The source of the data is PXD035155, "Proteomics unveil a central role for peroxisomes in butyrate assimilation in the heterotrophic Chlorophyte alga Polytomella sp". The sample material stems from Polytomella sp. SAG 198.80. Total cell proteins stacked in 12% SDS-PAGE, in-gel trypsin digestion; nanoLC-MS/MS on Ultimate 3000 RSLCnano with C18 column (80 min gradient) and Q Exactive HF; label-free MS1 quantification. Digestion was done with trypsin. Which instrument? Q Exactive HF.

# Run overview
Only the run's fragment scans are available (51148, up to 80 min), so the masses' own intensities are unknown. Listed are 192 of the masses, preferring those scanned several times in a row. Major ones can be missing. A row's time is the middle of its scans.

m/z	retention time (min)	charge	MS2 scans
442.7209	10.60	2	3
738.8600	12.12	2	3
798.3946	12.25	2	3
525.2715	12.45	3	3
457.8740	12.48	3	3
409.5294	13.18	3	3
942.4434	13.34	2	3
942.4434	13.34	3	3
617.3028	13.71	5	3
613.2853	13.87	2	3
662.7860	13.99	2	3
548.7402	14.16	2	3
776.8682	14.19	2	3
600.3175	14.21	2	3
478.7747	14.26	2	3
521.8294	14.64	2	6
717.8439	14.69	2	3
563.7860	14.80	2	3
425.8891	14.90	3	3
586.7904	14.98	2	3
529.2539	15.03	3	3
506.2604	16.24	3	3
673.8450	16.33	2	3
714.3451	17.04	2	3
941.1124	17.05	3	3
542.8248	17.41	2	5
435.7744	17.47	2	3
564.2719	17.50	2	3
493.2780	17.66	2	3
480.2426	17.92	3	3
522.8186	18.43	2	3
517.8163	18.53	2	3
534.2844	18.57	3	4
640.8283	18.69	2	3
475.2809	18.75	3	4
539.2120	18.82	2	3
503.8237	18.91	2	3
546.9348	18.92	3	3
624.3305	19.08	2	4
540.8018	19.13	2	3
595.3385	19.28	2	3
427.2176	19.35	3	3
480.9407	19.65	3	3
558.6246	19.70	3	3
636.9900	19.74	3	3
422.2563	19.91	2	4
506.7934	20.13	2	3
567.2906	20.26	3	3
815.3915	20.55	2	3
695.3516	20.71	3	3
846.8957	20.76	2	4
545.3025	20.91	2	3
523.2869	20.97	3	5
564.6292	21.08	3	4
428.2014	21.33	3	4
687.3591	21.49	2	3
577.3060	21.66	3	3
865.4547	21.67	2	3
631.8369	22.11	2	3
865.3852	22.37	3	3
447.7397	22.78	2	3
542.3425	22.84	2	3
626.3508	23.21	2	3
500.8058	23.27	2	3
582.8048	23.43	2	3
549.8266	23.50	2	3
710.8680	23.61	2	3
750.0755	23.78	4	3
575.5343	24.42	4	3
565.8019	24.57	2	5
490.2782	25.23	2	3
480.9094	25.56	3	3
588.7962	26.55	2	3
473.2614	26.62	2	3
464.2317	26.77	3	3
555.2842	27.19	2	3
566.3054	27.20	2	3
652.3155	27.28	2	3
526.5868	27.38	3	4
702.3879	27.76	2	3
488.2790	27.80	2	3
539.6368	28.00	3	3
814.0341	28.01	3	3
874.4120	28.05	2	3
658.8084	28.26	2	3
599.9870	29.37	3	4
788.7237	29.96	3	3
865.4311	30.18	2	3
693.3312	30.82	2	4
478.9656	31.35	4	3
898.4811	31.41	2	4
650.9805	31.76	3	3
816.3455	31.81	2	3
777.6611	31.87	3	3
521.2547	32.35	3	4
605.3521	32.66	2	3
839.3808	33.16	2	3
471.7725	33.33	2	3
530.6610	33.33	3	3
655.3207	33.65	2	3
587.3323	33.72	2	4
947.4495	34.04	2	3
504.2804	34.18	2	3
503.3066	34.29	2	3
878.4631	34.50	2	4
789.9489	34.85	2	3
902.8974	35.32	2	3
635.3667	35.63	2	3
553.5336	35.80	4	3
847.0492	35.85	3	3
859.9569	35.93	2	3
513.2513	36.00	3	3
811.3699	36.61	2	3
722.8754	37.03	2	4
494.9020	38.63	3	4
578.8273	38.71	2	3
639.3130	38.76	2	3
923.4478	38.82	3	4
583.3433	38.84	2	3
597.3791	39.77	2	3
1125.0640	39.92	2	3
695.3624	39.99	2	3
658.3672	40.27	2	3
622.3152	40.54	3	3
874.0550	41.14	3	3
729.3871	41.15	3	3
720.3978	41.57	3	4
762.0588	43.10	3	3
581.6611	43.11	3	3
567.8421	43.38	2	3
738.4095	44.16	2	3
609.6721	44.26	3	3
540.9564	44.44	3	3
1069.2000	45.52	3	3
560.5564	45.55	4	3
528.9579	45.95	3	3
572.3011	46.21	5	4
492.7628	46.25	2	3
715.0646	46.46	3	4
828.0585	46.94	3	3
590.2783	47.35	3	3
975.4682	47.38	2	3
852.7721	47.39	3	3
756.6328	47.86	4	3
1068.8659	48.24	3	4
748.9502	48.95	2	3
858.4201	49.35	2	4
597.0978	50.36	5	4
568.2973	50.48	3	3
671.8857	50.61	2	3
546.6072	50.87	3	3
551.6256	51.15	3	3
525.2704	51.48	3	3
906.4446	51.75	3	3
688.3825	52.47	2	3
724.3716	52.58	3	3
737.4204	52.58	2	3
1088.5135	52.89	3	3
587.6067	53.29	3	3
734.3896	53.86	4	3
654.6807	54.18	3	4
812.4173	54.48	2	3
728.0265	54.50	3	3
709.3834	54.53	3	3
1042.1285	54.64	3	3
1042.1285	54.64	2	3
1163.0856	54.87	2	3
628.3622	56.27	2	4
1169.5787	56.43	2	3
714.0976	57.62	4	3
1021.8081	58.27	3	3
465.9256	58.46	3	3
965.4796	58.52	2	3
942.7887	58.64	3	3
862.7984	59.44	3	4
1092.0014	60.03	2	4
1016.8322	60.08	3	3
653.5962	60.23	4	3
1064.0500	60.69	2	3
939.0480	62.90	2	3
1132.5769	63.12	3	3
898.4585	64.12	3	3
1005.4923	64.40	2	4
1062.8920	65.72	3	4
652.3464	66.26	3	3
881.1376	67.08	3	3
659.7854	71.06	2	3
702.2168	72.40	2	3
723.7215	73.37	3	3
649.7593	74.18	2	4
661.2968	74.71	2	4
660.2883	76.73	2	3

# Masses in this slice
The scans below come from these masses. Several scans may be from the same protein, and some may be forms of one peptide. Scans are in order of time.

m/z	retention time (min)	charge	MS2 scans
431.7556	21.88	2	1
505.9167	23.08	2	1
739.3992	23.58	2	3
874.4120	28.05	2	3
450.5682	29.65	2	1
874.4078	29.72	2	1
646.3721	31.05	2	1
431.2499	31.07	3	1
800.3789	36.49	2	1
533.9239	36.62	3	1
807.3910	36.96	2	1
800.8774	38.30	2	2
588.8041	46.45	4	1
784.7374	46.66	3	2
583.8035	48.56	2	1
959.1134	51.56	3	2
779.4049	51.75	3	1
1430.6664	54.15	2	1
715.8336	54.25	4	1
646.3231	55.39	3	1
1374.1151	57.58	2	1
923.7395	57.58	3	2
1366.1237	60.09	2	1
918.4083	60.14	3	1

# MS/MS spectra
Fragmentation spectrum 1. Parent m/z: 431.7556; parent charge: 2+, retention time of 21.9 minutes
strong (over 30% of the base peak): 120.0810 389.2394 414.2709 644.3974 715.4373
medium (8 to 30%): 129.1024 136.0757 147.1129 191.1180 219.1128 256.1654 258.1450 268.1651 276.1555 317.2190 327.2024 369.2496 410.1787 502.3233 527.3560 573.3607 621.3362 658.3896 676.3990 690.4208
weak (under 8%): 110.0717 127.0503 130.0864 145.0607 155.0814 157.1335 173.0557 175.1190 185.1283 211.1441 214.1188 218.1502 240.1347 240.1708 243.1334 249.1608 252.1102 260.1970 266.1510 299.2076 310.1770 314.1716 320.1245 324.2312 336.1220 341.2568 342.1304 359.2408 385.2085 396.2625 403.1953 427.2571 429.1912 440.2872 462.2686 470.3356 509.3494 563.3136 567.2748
Call: FAAAILEK
Estimated probability: 0.99
What each peak is:
m/z 120.0810: immonium F
m/z 129.1024: y1-H2O
m/z 130.0864: y1-NH3
m/z 147.1129: y1
m/z 157.1335: internal AI-CO
m/z 185.1283: internal AI
m/z 191.1180: a2
m/z 214.1188: internal AAA
m/z 219.1128: b2
m/z 243.1334: internal LE
m/z 256.1654: internal AAI
m/z 258.1450: y2-H2O
m/z 276.1555: y2
m/z 327.2024: internal AAAI
m/z 369.2496: internal AAIL
m/z 389.2394: y3
m/z 427.2571: internal AILE
m/z 502.3233: y4
m/z 573.3607: y5
m/z 644.3974: y6
m/z 715.4373: y7
Likely also present: GDYIPGLK, charge 2, m/z 431.74; its peaks: b2 173.0557, y2 260.1970, y3 317.2190, b3 336.1220, y4 414.2709, y5 527.3560, y6 690.4208

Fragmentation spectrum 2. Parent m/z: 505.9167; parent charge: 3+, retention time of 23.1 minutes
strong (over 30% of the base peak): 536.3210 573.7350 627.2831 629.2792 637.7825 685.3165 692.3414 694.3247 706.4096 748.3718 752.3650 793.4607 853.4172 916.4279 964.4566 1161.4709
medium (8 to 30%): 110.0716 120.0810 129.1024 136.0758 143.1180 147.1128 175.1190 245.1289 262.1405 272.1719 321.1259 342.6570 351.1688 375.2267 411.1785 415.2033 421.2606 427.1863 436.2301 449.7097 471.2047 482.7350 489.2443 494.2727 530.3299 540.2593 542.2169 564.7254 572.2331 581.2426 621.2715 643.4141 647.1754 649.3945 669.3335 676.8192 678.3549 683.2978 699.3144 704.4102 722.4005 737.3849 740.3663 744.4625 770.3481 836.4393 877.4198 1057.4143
Call: no peptide assigned

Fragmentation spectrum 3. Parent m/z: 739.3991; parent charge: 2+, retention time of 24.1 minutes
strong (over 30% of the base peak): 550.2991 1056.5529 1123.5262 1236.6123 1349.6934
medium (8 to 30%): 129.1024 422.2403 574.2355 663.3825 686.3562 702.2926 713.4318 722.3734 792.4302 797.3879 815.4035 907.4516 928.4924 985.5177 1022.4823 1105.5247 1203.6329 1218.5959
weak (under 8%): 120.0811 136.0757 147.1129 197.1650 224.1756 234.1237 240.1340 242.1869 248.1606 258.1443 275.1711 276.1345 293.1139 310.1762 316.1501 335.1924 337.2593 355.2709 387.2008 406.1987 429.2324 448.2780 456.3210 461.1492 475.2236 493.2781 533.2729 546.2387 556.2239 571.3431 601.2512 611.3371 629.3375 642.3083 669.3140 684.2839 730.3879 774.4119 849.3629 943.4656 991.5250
Call: KLLTDDEIGAFQK
Estimated probability: 0.99
What each peak is:
m/z 120.0811: immonium F
m/z 129.1024: y1-H2O
m/z 147.1129: y1
m/z 224.1756: b2-H2O
m/z 242.1869: b2
m/z 258.1443: y2-NH3
m/z 275.1711: y2
m/z 276.1345: internal FQ
m/z 337.2593: b3-H2O
m/z 355.2709: b3
m/z 422.2403: y3
m/z 456.3210: b4
m/z 461.1492: internal TDDE
m/z 493.2781: y4
m/z 533.2729: y5-NH3
m/z 550.2991: y5
m/z 571.3431: b5
m/z 663.3825: y6
m/z 730.3879: parent-H2O++
m/z 774.4119: y7-H2O
m/z 792.4302: y7
m/z 815.4035: b7
m/z 907.4516: y8
m/z 928.4924: b8
m/z 985.5177: b9
m/z 1022.4823: y9
m/z 1056.5529: b10
m/z 1105.5247: y10-H2O
m/z 1123.5262: y10
m/z 1203.6329: b11
m/z 1218.5959: y11-H2O
m/z 1236.6123: y11
m/z 1349.6934: y12

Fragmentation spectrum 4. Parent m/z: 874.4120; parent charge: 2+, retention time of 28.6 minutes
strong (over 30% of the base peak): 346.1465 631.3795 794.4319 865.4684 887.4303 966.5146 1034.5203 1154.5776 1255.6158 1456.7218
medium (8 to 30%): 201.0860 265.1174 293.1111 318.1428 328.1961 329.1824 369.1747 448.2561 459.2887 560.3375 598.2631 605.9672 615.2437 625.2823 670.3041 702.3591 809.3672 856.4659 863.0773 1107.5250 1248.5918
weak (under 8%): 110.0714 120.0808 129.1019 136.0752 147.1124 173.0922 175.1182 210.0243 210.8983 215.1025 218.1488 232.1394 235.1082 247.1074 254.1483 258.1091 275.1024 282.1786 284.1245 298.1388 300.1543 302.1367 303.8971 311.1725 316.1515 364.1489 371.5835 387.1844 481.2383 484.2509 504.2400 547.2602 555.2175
Call: EYAETGMTAYATLQAK
Estimated probability: 0.99
What each peak is:
m/z 129.1019: y1-H2O
m/z 136.0752: immonium Y
m/z 147.1124: y1
m/z 173.0922: internal TA
m/z 201.0860: internal AE
m/z 218.1488: y2
m/z 235.1082: internal YA
m/z 265.1174: a2
m/z 275.1024: b2-H2O
m/z 293.1111: b2
m/z 328.1961: y3-H2O
m/z 329.1824: y3-NH3
m/z 364.1489: b3
m/z 459.2887: y4
m/z 560.3375: y5
m/z 631.3795: y6
m/z 794.4319: y7
m/z 865.4684: y8
m/z 966.5146: y9
m/z 1154.5776: y11
m/z 1255.6158: y12

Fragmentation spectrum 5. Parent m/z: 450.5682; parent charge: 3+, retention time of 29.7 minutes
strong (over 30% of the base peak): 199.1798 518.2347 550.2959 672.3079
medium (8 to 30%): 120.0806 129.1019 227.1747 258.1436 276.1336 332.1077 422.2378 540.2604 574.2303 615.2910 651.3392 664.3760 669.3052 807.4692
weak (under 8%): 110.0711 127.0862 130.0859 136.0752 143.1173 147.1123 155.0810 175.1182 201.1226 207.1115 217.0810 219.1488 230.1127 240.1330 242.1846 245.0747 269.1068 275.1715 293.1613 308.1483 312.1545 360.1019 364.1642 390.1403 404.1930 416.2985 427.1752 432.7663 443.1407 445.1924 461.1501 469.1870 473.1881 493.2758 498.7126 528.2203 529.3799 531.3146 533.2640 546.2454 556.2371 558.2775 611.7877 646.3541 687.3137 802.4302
Compared with scan 3, the neutral mass is about 128.10 Da lighter. Recurring here: that scan's y1, y2, y3, y4 and y5. Shifted by that mass: scan 3's b3 to 227.1747 (b2 here), b7 to 687.3137 (b6 here).
Call: LLTDDEIGAFQK
Estimated probability: 0.99
What each peak is:
m/z 120.0806: immonium F
m/z 129.1019: y1-H2O
m/z 130.0859: y1-NH3
m/z 147.1123: y1
m/z 199.1798: a2
m/z 227.1747: b2
m/z 258.1436: y2-NH3
m/z 275.1715: y2
m/z 276.1336: internal GAF
m/z 332.1077: internal TDD
m/z 360.1019: internal DDE
m/z 404.1930: internal GAFQ
m/z 422.2378: y3
m/z 445.1924: internal LTDD
m/z 461.1501: internal TDDE
m/z 473.1881: internal DDEI
m/z 493.2758: y4
m/z 540.2604: b5-H2O
m/z 550.2959: y5
m/z 558.2775: b5
m/z 646.3541: y6-NH3
m/z 669.3052: b6-H2O
m/z 687.3137: b6

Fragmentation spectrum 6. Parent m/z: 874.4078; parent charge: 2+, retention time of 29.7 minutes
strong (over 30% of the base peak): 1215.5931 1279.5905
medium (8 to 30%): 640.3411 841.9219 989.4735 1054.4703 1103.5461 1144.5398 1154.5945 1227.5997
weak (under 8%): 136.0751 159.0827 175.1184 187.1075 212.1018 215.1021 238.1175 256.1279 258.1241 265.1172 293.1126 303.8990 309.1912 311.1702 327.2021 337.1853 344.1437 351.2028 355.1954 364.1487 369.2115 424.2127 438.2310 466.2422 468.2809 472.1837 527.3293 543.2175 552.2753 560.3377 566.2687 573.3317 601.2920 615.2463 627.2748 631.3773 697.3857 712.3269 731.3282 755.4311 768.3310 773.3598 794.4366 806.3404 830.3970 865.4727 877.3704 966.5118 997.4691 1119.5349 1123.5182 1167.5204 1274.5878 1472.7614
The same precursor as scan 4. The peaks in common include scan 4's b2, b3, y5, y6, y7, y8, y9 and y11.
Call: EYAETGMTAYATLQAK
Estimated probability: 0.90
What each peak is:
m/z 136.0751: immonium Y
m/z 265.1172: a2
m/z 293.1126: b2
m/z 364.1487: b3
m/z 560.3377: y5
m/z 631.3773: y6
m/z 794.4366: y7
m/z 865.4727: y8
m/z 966.5118: y9
m/z 1154.5945: y11

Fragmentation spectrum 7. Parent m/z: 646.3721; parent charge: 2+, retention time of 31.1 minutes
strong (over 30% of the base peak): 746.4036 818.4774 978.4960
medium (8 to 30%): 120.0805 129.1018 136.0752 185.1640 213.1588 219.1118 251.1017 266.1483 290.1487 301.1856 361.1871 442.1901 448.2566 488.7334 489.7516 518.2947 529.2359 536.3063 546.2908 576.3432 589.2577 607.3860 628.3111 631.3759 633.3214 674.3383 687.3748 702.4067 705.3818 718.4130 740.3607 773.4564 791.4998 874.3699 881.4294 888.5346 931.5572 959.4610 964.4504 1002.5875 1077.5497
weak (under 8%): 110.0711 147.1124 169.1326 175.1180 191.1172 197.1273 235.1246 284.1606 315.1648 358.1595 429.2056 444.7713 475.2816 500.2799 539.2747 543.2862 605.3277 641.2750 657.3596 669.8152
Against scan 1, this peptide measures about 429.23 Da heavier. Shared peaks include that scan's b2 and y1. Shifted by that mass: scan 1's y2 to 705.3818 (y6 here), y3 to 818.4774 (y7 here), y4 to 931.5572 (y8 here), y5 to 1002.5875 (y9 here).
Call: FAAAILEKFPGK
Estimated probability: 0.99
What each peak is:
m/z 120.0805: immonium F
m/z 129.1018: y1-H2O
m/z 147.1124: y1
m/z 191.1172: a2
m/z 219.1118: b2
m/z 284.1606: y3-NH3
m/z 290.1487: b3
m/z 301.1856: y3
m/z 361.1871: b4
m/z 448.2566: y4
m/z 518.2947: internal LEKF
m/z 536.3063: b10-NH3++
m/z 576.3432: y5
m/z 687.3748: y6-H2O
m/z 705.3818: y6
m/z 818.4774: y7
m/z 931.5572: y8
m/z 1002.5875: y9

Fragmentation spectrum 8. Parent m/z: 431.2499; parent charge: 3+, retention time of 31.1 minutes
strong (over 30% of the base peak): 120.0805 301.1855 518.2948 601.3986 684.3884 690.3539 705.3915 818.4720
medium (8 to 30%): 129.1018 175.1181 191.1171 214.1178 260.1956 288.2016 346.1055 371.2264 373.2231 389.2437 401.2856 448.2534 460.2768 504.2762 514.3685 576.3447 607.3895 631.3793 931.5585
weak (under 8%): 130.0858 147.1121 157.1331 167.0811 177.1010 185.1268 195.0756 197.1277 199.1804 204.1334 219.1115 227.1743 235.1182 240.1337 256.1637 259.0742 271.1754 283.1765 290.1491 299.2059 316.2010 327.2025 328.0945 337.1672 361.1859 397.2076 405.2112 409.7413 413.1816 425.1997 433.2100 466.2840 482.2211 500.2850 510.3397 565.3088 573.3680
The same neutral mass as scan 7, at another charge and at about the same time. The peaks in common include that scan's b4, y1, y3, y4, y5, y6, y7 and y8.
Call: FAAAILEKFPGK
Estimated probability: 0.99
What each peak is:
m/z 120.0805: immonium F
m/z 129.1018: y1-H2O
m/z 130.0858: y1-NH3
m/z 147.1121: y1
m/z 157.1331: internal AI-CO
m/z 185.1268: internal AI
m/z 191.1171: a2
m/z 199.1804: internal IL-CO
m/z 204.1334: y2
m/z 214.1178: internal AAA
m/z 219.1115: b2
m/z 227.1743: internal IL
m/z 256.1637: internal AAI
m/z 283.1765: y3-H2O
m/z 290.1491: b3
m/z 301.1855: y3
m/z 327.2025: internal AAAI
m/z 361.1859: b4
m/z 371.2264: internal LEK
m/z 373.2231: internal KFP
m/z 405.2112: internal EKF
m/z 409.7413: y7++
m/z 448.2534: y4
m/z 466.2840: y8++
m/z 518.2948: internal LEKF
m/z 576.3447: y5
m/z 705.3915: y6
m/z 818.4720: y7
m/z 931.5585: y8

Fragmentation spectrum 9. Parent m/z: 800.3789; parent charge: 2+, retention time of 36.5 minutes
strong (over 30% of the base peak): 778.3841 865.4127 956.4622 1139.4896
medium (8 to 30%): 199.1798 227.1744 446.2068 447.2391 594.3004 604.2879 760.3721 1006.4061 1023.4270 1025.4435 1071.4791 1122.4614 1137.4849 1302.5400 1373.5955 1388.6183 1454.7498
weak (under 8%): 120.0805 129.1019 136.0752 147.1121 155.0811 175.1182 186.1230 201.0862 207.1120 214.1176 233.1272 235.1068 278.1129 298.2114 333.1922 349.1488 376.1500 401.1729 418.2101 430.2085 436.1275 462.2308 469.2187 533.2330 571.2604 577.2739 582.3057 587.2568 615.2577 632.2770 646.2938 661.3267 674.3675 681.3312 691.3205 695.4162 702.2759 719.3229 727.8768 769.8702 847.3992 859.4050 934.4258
Call: LLAYNC[Carbamidomethyl]SPSFNWK
Estimated probability: 0.90
What each peak is:
m/z 120.0805: immonium F
m/z 129.1019: y1-H2O
m/z 136.0752: immonium Y
m/z 147.1121: y1
m/z 199.1798: a2
m/z 207.1120: internal AY-CO
m/z 227.1744: b2
m/z 235.1068: internal AY
m/z 278.1129: internal YN
m/z 298.2114: b3
m/z 333.1922: y2
m/z 349.1488: internal AYN
m/z 430.2085: y3-NH3
m/z 462.2308: internal LAYN
m/z 577.2739: y4-NH3
m/z 594.3004: y4
m/z 632.2770: internal PSFNW
m/z 681.3312: y5
m/z 760.3721: y6-H2O
m/z 778.3841: y6
m/z 847.3992: y7-H2O
m/z 865.4127: y7
m/z 1025.4435: y8
m/z 1122.4614: y9-NH3
m/z 1139.4896: y9
m/z 1302.5400: y10
m/z 1373.5955: y11
Likely also present: NVGPYDPYNLYMR, charge 2, m/z 801.37; its peaks: y1 175.1182, b2 214.1176, y3 469.2187, y4 582.3057, y6 859.4050, y7 956.4622, y11 1388.6183

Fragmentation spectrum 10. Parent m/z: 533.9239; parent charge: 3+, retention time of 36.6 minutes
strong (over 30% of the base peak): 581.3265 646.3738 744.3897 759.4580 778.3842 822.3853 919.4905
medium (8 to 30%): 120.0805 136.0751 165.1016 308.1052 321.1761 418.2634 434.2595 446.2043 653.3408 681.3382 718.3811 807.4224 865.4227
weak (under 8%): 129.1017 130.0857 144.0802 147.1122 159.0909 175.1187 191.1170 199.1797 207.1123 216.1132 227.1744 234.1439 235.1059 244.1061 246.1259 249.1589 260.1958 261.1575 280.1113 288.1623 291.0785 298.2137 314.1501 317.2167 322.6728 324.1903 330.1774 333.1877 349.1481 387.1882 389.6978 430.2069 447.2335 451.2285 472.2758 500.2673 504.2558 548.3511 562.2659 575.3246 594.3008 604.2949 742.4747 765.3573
Same neutral mass as scan 9, in a different charge state and at about the same time. The peaks in common include that scan's b2, b3, y1, y2, y4, y5, y6 and y7.
Call: LLAYNC[Carbamidomethyl]SPSFNWK
Estimated probability: 0.99
What each peak is:
m/z 120.0805: immonium F
m/z 129.1017: y1-H2O
m/z 130.0857: y1-NH3
m/z 136.0751: immonium Y
m/z 147.1122: y1
m/z 159.0909: immonium W
m/z 199.1797: a2
m/z 227.1744: b2
m/z 298.2137: b3
m/z 333.1877: y2
m/z 349.1481: internal AYN
m/z 389.6978: y6++
m/z 430.2069: y3-NH3
m/z 446.2043: internal PSFN
m/z 447.2335: y3
m/z 575.3246: b5
m/z 594.3008: y4
m/z 681.3382: y5
m/z 778.3842: y6
m/z 822.3853: b7
m/z 865.4227: y7

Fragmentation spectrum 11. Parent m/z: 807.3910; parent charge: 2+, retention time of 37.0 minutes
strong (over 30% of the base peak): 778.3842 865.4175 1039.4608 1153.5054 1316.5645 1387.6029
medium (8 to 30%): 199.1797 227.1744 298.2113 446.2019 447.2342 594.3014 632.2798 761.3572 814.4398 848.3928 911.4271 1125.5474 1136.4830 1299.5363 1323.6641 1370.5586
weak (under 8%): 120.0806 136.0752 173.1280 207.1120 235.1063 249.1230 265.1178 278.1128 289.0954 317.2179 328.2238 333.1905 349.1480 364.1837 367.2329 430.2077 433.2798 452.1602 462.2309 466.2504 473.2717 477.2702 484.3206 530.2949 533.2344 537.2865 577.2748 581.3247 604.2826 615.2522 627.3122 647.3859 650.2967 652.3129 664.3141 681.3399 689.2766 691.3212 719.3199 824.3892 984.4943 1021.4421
Relative to scan 10, the neutral mass is about 14.02 Da heavier. Shared peaks include scan 10's b2, b3, y2, y3, y4, y6 and y7.
Call: LLAYNC[Propionamide]SPSFNWK
Estimated probability: 0.90
What each peak is:
m/z 120.0806: immonium F
m/z 136.0752: immonium Y
m/z 199.1797: a2
m/z 207.1120: internal AY-CO
m/z 227.1744: b2
m/z 235.1063: internal AY
m/z 278.1128: internal YN
m/z 289.0954: internal NC[Propionamide]
m/z 298.2113: b3
m/z 333.1905: y2
m/z 349.1480: internal AYN
m/z 430.2077: y3-NH3
m/z 446.2019: internal PSFN
m/z 447.2342: y3
m/z 452.1602: internal YNC[Propionamide]
m/z 462.2309: internal LAYN
m/z 577.2748: y4-NH3
m/z 594.3014: y4
m/z 632.2798: internal PSFNW
m/z 761.3572: y6-NH3
m/z 778.3842: y6
m/z 848.3928: y7-NH3
m/z 865.4175: y7
m/z 1021.4421: y8-H2O
m/z 1039.4608: y8
m/z 1136.4830: y9-NH3
m/z 1153.5054: y9
m/z 1299.5363: y10-NH3
m/z 1316.5645: y10
m/z 1387.6029: y11

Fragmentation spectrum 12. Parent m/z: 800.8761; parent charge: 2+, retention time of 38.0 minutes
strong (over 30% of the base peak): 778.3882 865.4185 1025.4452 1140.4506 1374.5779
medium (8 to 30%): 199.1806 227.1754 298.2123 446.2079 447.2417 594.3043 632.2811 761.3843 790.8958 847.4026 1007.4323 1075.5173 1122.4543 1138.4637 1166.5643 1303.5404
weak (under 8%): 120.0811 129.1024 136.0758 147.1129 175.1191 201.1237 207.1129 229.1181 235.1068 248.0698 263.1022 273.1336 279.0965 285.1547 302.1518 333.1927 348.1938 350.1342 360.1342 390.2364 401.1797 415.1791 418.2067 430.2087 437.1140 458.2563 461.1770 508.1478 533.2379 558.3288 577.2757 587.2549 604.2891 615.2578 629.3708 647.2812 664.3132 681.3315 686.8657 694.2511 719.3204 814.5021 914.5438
Against scan 10, this peptide measures about 0.99 Da heavier. The peaks in common include that scan's b2, b3, y1, y2, y4, y5, y6 and y7.
Call: LLAYN[Deamidated]C[Carbamidomethyl]SPSFNWK
Estimated probability: 0.95
What each peak is:
m/z 120.0811: immonium F
m/z 129.1024: y1-H2O
m/z 136.0758: immonium Y
m/z 147.1129: y1
m/z 199.1806: a2
m/z 207.1129: internal AY-CO
m/z 227.1754: b2
m/z 235.1068: internal AY
m/z 248.0698: internal C[Carbamidomethyl]S
m/z 279.0965: internal YN[Deamidated]
m/z 298.2123: b3
m/z 333.1927: y2
m/z 348.1938: internal LAY
m/z 350.1342: internal AYN[Deamidated]
m/z 430.2087: y3-NH3
m/z 577.2757: y4-NH3
m/z 594.3043: y4
m/z 632.2811: internal PSFNW
m/z 664.3132: y5-NH3
m/z 681.3315: y5
m/z 778.3882: y6
m/z 847.4026: y7-H2O
m/z 865.4185: y7
m/z 1025.4452: y8
m/z 1122.4543: y9-H2O
m/z 1303.5404: y10
m/z 1374.5779: y11

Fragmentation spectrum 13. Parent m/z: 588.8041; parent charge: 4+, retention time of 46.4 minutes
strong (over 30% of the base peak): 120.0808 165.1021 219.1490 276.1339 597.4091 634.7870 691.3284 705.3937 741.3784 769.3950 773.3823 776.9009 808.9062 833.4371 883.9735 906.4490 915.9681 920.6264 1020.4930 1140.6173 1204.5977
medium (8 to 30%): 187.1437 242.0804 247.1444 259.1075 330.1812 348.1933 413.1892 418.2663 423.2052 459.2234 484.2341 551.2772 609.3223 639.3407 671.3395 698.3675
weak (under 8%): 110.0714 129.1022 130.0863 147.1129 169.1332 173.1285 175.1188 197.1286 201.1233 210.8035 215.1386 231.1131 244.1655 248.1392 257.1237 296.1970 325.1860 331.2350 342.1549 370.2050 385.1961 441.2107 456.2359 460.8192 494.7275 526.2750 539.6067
Call: FQFVTLAGFHALNHGM[Oxidation]FSLAK
Estimated probability: 0.99
What each peak is:
m/z 110.0714: immonium H
m/z 120.0808: immonium F
m/z 129.1022: y1-H2O
m/z 130.0863: y1-NH3
m/z 147.1129: y1
m/z 201.1233: y2-NH3
m/z 248.1392: a2
m/z 259.1075: b2-NH3
m/z 276.1339: b2
m/z 330.1812: internal FVT-H2O
m/z 331.2350: y3
m/z 342.1549: internal GFH
m/z 348.1933: internal FVT
m/z 385.1961: y7++
m/z 418.2663: y4
m/z 423.2052: b3
m/z 539.6067: y15+++
m/z 639.3407: y12-CH4SO++
m/z 671.3395: y12++
m/z 705.3937: y7-CH4SO
m/z 769.3950: y7
m/z 773.3823: y14++
m/z 776.9009: y15-CH4SO++
m/z 808.9062: y15++
m/z 883.9735: y17-CH4SO++
m/z 906.4490: y8
m/z 915.9681: y17++
m/z 1020.4930: y9
m/z 1140.6173: y11-CH4SO
m/z 1204.5977: y11

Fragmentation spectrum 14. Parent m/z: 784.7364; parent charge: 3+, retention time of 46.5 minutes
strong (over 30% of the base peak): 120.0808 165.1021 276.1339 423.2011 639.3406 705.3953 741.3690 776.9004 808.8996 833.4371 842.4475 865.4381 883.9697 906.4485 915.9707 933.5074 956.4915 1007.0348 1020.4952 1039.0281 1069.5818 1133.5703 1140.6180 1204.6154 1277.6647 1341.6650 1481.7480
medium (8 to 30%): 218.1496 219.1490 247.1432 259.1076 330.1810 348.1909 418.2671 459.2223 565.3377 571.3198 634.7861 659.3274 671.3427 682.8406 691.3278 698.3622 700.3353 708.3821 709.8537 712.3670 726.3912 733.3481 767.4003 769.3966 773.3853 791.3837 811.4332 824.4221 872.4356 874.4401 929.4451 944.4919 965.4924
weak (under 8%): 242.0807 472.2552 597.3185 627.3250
Same neutral mass as scan 13, at another charge and at about the same time. Recurring here: scan 13's y7, y8, y9, y11, y12++, y14++, y15++ and y17++.
Call: FQFVTLAGFHALNHGM[Oxidation]FSLAK
Estimated probability: 0.99
What each peak is:
m/z 120.0808: immonium F
m/z 218.1496: y2
m/z 219.1490: internal FV-CO
m/z 247.1432: internal FV
m/z 259.1076: b2-NH3
m/z 276.1339: b2
m/z 330.1810: internal FVT-H2O
m/z 348.1909: internal FVT
m/z 418.2671: y4
m/z 423.2011: b3
m/z 565.3377: y5
m/z 639.3406: y12-CH4SO++
m/z 671.3427: y12++
m/z 705.3953: y7-CH4SO
m/z 712.3670: y6
m/z 769.3966: y7
m/z 773.3853: y14++
m/z 776.9004: y15-CH4SO++
m/z 808.8996: y15++
m/z 842.4475: y8-CH4SO
m/z 865.4381: y16++
m/z 883.9697: y17-CH4SO++
m/z 906.4485: y8
m/z 915.9707: y17++
m/z 933.5074: y18-CH4SO++
m/z 956.4915: y18-H2O++
m/z 965.4924: y18++
m/z 1007.0348: y19-CH4SO++
m/z 1020.4952: y9
m/z 1039.0281: y19++
m/z 1069.5818: y10-CH4SO
m/z 1133.5703: y10
m/z 1140.6180: y11-CH4SO
m/z 1204.6154: y11
m/z 1277.6647: y12-CH4SO
m/z 1341.6650: y12

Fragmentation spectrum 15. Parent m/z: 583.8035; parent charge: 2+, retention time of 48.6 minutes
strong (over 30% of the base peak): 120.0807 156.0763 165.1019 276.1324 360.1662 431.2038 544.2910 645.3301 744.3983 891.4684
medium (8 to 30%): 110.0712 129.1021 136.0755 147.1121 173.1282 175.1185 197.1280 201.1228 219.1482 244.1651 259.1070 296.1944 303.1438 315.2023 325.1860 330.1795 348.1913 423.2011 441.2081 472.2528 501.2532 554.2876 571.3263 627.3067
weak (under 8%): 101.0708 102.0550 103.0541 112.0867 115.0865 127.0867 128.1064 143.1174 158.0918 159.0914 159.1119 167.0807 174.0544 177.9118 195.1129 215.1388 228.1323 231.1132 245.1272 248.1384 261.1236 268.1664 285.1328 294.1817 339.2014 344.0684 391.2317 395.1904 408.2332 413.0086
Call: FQFVTLAGFH
Estimated probability: 0.99
What each peak is:
m/z 101.0708: immonium Q
m/z 110.0712: immonium H
m/z 120.0807: immonium F
m/z 156.0763: y1
m/z 173.1282: internal VT-CO
m/z 197.1280: internal TL-H2O
m/z 201.1228: internal VT
m/z 215.1388: internal TL
m/z 248.1384: a2
m/z 259.1070: b2-NH3
m/z 276.1324: b2
m/z 285.1328: y2-H2O
m/z 303.1438: y2
m/z 330.1795: internal FVT-H2O
m/z 348.1913: internal FVT
m/z 360.1662: y3
m/z 423.2011: b3
m/z 431.2038: y4
m/z 544.2910: y5
m/z 645.3301: y6
m/z 744.3983: y7
m/z 891.4684: y8

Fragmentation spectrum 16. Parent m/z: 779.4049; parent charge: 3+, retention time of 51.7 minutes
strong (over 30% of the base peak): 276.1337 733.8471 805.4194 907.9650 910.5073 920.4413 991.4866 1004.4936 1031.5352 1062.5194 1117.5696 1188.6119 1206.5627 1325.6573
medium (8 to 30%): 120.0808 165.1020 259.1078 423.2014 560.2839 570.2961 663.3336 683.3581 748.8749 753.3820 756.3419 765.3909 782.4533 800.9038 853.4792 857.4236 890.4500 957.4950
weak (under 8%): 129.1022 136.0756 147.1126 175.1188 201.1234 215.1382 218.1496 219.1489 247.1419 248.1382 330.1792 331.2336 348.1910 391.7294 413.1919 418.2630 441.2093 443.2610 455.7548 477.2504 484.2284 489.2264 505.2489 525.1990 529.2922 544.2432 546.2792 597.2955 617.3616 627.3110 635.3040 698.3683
Against scan 13, this peptide measures about 15.99 Da lighter. The peaks in common include scan 13's b2, b3, y1, y3 and y4. Shifted by that mass, divided by the ion's charge: scan 13's y8 to 890.4500, y9 to 1004.4936, y11 to 1188.6119, y12++ to 663.3336, y14++ to 765.3909.
Call: FQFVTLAGFHALNHGMFSLAK
Estimated probability: 0.99
What each peak is:
m/z 120.0808: immonium F
m/z 129.1022: y1-H2O
m/z 147.1126: y1
m/z 201.1234: y2-NH3
m/z 215.1382: internal TL
m/z 218.1496: y2
m/z 219.1489: internal FV-CO
m/z 247.1419: internal FV
m/z 248.1382: a2
m/z 259.1078: b2-NH3
m/z 276.1337: b2
m/z 330.1792: internal FVT-H2O
m/z 331.2336: y3
m/z 348.1910: internal FVT
m/z 413.1919: internal AGFH
m/z 418.2630: y4
m/z 423.2014: b3
m/z 505.2489: b4-NH3
m/z 663.3336: y12++
m/z 753.3820: y7
m/z 765.3909: y14++
m/z 800.9038: y15++
m/z 890.4500: y8
m/z 907.9650: y17++
m/z 957.4950: y18++
m/z 1004.4936: y9
m/z 1117.5696: y10
m/z 1188.6119: y11
m/z 1325.6573: y12

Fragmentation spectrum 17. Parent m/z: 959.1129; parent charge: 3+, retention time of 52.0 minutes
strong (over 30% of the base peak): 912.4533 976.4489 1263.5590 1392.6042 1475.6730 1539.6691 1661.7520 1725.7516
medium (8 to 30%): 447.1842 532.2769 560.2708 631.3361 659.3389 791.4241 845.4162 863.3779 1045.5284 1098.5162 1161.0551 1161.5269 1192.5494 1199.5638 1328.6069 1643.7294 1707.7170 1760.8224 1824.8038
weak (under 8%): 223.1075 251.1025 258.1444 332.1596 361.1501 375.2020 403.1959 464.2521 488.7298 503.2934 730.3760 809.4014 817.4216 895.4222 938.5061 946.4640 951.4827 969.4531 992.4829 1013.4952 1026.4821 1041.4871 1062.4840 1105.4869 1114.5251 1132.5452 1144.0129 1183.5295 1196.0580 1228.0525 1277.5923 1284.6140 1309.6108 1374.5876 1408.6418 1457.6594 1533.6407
Call: GLSYAPYADLVWFETGEPNM[Oxidation]DEARK
Estimated probability: 0.99
What each peak is:
m/z 223.1075: internal SY-CO
m/z 251.1025: internal SY
m/z 258.1444: b3
m/z 332.1596: internal YAP
m/z 403.1959: b4-H2O
m/z 447.1842: internal PYAD
m/z 488.7298: y8++
m/z 503.2934: y4
m/z 560.2708: internal PYADL
m/z 659.3389: internal PYADLV
m/z 863.3779: y14++
m/z 912.4533: y8-CH4SO
m/z 969.4531: y16++
m/z 976.4489: y8
m/z 1041.4871: y9-CH4SO
m/z 1062.4840: y18++
m/z 1098.5162: y10-CH4SO
m/z 1105.4869: y9
m/z 1144.0129: y19++
m/z 1183.5295: y20-H2O++
m/z 1192.5494: y20++
m/z 1196.0580: y21-CH4SO++
m/z 1199.5638: y11-CH4SO
m/z 1228.0525: y21++
m/z 1263.5590: y11
m/z 1328.6069: y12-CH4SO
m/z 1374.5876: y12-H2O
m/z 1392.6042: y12
m/z 1475.6730: y13-CH4SO
m/z 1539.6691: y13
m/z 1661.7520: y14-CH4SO
m/z 1725.7516: y14
m/z 1760.8224: y15-CH4SO
m/z 1824.8038: y15

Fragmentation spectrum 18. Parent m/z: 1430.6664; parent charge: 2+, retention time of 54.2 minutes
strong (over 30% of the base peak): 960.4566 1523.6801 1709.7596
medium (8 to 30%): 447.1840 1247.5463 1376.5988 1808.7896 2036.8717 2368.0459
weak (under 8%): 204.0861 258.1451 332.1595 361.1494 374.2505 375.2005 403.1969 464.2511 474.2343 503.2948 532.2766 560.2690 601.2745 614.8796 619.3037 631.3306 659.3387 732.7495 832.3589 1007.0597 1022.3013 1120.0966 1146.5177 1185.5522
Call: GLSYAPYADLVWFETGEPNMDEARK via the M+1 peak
Estimated probability: 0.90
What each peak is:
m/z 258.1451: b3
m/z 332.1595: internal YAP
m/z 374.2505: y3
m/z 403.1969: b4-H2O
m/z 447.1840: internal PYAD
m/z 474.2343: b5-H2O
m/z 503.2948: y4
m/z 560.2690: internal PYADL
m/z 659.3387: internal PYADLV
m/z 960.4566: y8
m/z 1146.5177: y10
m/z 1376.5988: y12
m/z 1523.6801: y13
m/z 1709.7596: y14

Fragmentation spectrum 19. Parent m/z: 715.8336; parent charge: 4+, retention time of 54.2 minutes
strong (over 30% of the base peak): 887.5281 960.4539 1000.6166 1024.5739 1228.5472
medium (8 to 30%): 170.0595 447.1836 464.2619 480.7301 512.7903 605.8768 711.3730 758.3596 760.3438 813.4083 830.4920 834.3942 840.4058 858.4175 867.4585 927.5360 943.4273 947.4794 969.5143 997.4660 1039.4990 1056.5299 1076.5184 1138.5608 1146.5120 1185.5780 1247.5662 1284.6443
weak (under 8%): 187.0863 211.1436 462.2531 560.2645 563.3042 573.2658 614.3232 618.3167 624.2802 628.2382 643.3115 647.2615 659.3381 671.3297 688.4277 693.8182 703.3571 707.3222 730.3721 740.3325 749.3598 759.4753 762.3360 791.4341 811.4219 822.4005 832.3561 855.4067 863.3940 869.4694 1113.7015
Call: GLSYAPYADLVWFETGEPNMDEARK via the M+1 peak
Estimated probability: 0.90
What each peak is:
m/z 480.7301: y8++
m/z 618.3167: y5
m/z 624.2802: y11++
m/z 749.3598: y6
m/z 762.3360: y13++
m/z 863.3940: y7
m/z 943.4273: y8-NH3
m/z 960.4539: y8
m/z 1146.5120: y10
m/z 1247.5662: y11

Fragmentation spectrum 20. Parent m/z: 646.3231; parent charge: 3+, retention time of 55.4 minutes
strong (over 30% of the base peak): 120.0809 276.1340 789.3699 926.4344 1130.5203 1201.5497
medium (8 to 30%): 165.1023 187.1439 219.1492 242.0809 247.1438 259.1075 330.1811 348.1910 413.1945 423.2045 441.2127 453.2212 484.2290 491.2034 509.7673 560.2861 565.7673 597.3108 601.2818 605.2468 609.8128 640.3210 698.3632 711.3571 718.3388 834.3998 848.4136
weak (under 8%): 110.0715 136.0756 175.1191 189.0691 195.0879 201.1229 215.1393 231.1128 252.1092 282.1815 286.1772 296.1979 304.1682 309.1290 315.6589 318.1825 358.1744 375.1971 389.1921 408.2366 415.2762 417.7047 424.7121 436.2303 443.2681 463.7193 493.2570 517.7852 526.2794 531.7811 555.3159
Against scan 16, this peptide measures about 399.25 Da lighter. Recurring here: scan 16's b2 and b3. Moved by the same mass, divided by the ion's charge: that scan's y8 to 491.2034 (y4 here), y9 to 605.2468 (y5 here), y10 to 718.3388 (y6 here), y11 to 789.3699 (y7 here), y12++ to 463.7193 (y8++ here).
Call: FQFVTLAGFHALNHGMF
Estimated probability: 0.99
What each peak is:
m/z 110.0715: immonium H
m/z 120.0809: immonium F
m/z 187.1439: internal TL-CO
m/z 189.0691: internal GM
m/z 195.0879: internal HG
m/z 201.1229: internal VT
m/z 215.1393: internal TL
m/z 219.1492: internal FV-CO
m/z 247.1438: internal FV
m/z 252.1092: internal NH
m/z 259.1075: b2-NH3
m/z 276.1340: b2
m/z 286.1772: internal TLA
m/z 309.1290: internal NHG
m/z 330.1811: internal FVT-H2O
m/z 348.1910: internal FVT
m/z 413.1945: internal AGFH
m/z 423.2045: b3
m/z 436.2303: internal HALN
m/z 463.7193: y8++
m/z 491.2034: y4
m/z 565.7673: y10++
m/z 601.2818: y11++
m/z 605.2468: y5
m/z 640.3210: parent-H2O+++
m/z 718.3388: y6
m/z 789.3699: y7
m/z 926.4344: y8
m/z 1130.5203: y10
m/z 1201.5497: y11

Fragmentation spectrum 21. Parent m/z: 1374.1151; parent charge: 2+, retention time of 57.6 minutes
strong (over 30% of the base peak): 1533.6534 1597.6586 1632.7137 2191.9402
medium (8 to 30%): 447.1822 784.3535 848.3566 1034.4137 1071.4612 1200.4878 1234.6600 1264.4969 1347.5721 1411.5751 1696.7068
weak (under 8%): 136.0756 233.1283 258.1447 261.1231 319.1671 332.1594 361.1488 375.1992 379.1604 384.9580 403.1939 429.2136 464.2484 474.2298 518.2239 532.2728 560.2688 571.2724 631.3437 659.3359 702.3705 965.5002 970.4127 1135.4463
Relative to scan 17, this peptide measures about 128.10 Da lighter. The peaks in common include scan 17's b3. Moved by the same mass: that scan's y4 to 375.1992 (y3 here), y8 to 848.3566 (y7 here), y11 to 1135.4463 (y10 here), y12 to 1264.4969 (y11 here), y13 to 1411.5751 (y12 here).
Call: GLSYAPYADLVWFETGEPNM[Oxidation]DEAR
Estimated probability: 0.90
What each peak is:
m/z 136.0756: immonium Y
m/z 258.1447: b3
m/z 332.1594: internal YAP
m/z 375.1992: y3
m/z 403.1939: b4-H2O
m/z 474.2298: b5-H2O
m/z 560.2688: internal PYADL
m/z 659.3359: internal PYADLV
m/z 784.3535: y7-CH4SO
m/z 848.3566: y7
m/z 970.4127: y9-CH4SO
m/z 1034.4137: y9
m/z 1071.4612: y18-NH3++
m/z 1135.4463: y10
m/z 1264.4969: y11
m/z 1347.5721: y12-CH4SO
m/z 1411.5751: y12
m/z 1533.6534: y13-CH4SO
m/z 1597.6586: y13
m/z 1632.7137: y14-CH4SO
m/z 1696.7068: y14

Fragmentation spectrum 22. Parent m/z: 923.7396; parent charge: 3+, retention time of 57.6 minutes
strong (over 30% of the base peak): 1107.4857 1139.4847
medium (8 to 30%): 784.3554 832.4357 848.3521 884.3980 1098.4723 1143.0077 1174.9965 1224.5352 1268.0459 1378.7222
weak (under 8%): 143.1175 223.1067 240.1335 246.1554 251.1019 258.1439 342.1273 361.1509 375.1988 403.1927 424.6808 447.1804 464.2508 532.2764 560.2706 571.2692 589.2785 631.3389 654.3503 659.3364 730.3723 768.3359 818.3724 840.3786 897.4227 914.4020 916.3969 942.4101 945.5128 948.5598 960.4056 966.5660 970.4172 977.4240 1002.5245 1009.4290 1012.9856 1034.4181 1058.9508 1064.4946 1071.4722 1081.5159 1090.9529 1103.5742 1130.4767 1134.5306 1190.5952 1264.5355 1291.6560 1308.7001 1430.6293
Call: GLSYAPYADLVWFETGEPNM[Oxidation]DEAR with a sodium ion in place of a proton (+21.982 Da) (unlocalised)
Estimated probability: 0.40
Other possibilities: none of these (0.60)
What each peak is:
m/z 143.1175: a2
m/z 240.1335: b3-H2O
m/z 246.1554: y2
m/z 258.1439: b3
m/z 375.1988: y3
m/z 403.1927: b4-H2O
m/z 424.6808: y7++
m/z 784.3554: y7-CH4SO
m/z 848.3521: y7
m/z 960.4056: b9
m/z 970.4172: y9-CH4SO
m/z 977.4240: y17-CH4SO++
m/z 1009.4290: y17++
m/z 1034.4181: y9
m/z 1071.4722: y10-CH4SO
m/z 1090.9529: y18++
m/z 1107.4857: y19-CH4SO++
m/z 1130.4767: y19-H2O++
m/z 1139.4847: y19++
m/z 1143.0077: y20-CH4SO++
m/z 1174.9965: y20++

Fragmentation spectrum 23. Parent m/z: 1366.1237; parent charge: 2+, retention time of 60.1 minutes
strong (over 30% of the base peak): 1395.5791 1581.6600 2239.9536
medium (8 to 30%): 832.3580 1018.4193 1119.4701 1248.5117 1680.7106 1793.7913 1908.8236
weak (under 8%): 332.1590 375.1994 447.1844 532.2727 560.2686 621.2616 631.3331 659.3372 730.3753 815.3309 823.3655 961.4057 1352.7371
Compared with scan 21, this peptide measures about 15.98 Da lighter. The peaks in common include scan 21's y3. Moved by the same mass: scan 21's y7 to 832.3580, y9 to 1018.4193, y10 to 1119.4701, y11 to 1248.5117, y12 to 1395.5791.
Call: GLSYAPYADLVWFETGEPNMDEAR
Estimated probability: 0.99
What each peak is:
m/z 332.1590: internal YAP
m/z 375.1994: y3
m/z 447.1844: internal PYAD
m/z 560.2686: internal PYADL
m/z 621.2616: y5
m/z 659.3372: internal PYADLV
m/z 815.3309: y7-NH3
m/z 832.3580: y7
m/z 961.4057: y8
m/z 1018.4193: y9
m/z 1119.4701: y10
m/z 1248.5117: y11
m/z 1395.5791: y12
m/z 1581.6600: y13
m/z 1680.7106: y14
m/z 1793.7913: y15
m/z 1908.8236: y16
m/z 2239.9536: y19

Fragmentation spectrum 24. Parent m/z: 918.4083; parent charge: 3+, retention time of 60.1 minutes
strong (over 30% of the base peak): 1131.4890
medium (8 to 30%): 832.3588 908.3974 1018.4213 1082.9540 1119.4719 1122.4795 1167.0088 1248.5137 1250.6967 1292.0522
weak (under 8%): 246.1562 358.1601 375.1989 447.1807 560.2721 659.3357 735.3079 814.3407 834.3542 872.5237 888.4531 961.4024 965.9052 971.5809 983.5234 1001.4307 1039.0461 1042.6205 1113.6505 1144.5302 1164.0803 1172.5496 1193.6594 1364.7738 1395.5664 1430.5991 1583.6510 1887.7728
Against scan 23, the neutral mass is about 21.97 Da heavier. Shared peaks include scan 23's y3, y7, y8, y9, y10, y11 and y12.
Call: GLSYAPYADLVWFETGEPNMDEAR with a sodium ion in place of a proton (+21.982 Da); the site is not settled
Estimated probability: 0.90
What each peak is:
m/z 246.1562: y2
m/z 375.1989: y3
m/z 735.3079: y6
m/z 814.3407: y7-H2O
m/z 832.3588: y7
m/z 961.4024: y8
m/z 965.9052: y16++
m/z 1001.4307: y17++
m/z 1018.4213: y9
m/z 1082.9540: y18++
m/z 1119.4719: y10
m/z 1122.4795: y19-H2O++
m/z 1131.4890: y19++
m/z 1167.0088: y20++
m/z 1172.5496: b11
m/z 1248.5137: y11
m/z 1292.0522: y22++
m/z 1395.5664: y12

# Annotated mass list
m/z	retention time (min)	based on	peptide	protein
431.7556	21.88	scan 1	FAAAILEK	Isocitrate lyase (A0A7S0YDB3)
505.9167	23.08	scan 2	unknown	-
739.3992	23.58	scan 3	KLLTDDEIGAFQK	Isocitrate lyase (A0A7S0YDB3)
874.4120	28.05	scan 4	EYAETGMTAYATLQAK	Isocitrate lyase (A0A7S0YDB3)
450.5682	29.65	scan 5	LLTDDEIGAFQK	Isocitrate lyase (A0A7S0YDB3)
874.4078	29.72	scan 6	EYAETGMTAYATLQAK	Isocitrate lyase (A0A7S0YDB3)
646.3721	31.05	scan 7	FAAAILEKFPGK	Isocitrate lyase (A0A7S0YDB3)
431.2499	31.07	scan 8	FAAAILEKFPGK	Isocitrate lyase (A0A7S0YDB3)
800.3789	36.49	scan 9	LLAYNC[Carbamidomethyl]SPSFNWK	Isocitrate lyase (A0A7S0YDB3)
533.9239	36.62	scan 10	LLAYNC[Carbamidomethyl]SPSFNWK	Isocitrate lyase (A0A7S0YDB3)
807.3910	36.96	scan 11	LLAYNC[Propionamide]SPSFNWK	Isocitrate lyase (A0A7S0YDB3)
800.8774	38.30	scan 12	LLAYN[Deamidated]C[Carbamidomethyl]SPSFNWK	Isocitrate lyase (A0A7S0YDB3)
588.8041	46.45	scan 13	FQFVTLAGFHALNHGM[Oxidation]FSLAK	Isocitrate lyase (A0A7S0YDB3)
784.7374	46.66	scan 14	FQFVTLAGFHALNHGM[Oxidation]FSLAK	Isocitrate lyase (A0A7S0YDB3)
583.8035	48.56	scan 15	FQFVTLAGFH	Isocitrate lyase (A0A7S0YDB3)
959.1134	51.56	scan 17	GLSYAPYADLVWFETGEPNM[Oxidation]DEARK	Isocitrate lyase (A0A7S0YDB3)
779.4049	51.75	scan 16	FQFVTLAGFHALNHGMFSLAK	Isocitrate lyase (A0A7S0YDB3)
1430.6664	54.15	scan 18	GLSYAPYADLVWFETGEPNMDEARK via the M+1 peak	Isocitrate lyase (A0A7S0YDB3)
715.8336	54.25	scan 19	GLSYAPYADLVWFETGEPNMDEARK via the M+1 peak	Isocitrate lyase (A0A7S0YDB3)
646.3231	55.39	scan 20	FQFVTLAGFHALNHGMF	Isocitrate lyase (A0A7S0YDB3)
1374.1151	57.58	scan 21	GLSYAPYADLVWFETGEPNM[Oxidation]DEAR	Isocitrate lyase (A0A7S0YDB3)
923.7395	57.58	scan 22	GLSYAPYADLVWFETGEPNM[Oxidation]DEAR with a sodium ion in place of a proton (+21.982 Da); the site is not settled (only a guess)	Isocitrate lyase (A0A7S0YDB3), if the peptide is right
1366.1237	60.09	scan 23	GLSYAPYADLVWFETGEPNMDEAR	Isocitrate lyase (A0A7S0YDB3)
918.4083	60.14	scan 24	GLSYAPYADLVWFETGEPNMDEAR plus a sodium ion in place of a proton (+21.982 Da), site not determined	Isocitrate lyase (A0A7S0YDB3)

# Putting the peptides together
- Scans 1, 3, 4, 5, 6, 7, 8, 9, 10, 11, 12, 13, 14, 15, 16, 17, 18, 19, 20, 21, 23 and 24: 11 peptides of Isocitrate lyase (PPAR00522_LOCUS6381, A0A7S0YDB3, Polytomella parva). These scans cover residues 34-96 and 105-141 of its 186 residues. Scan 22 may belong here too.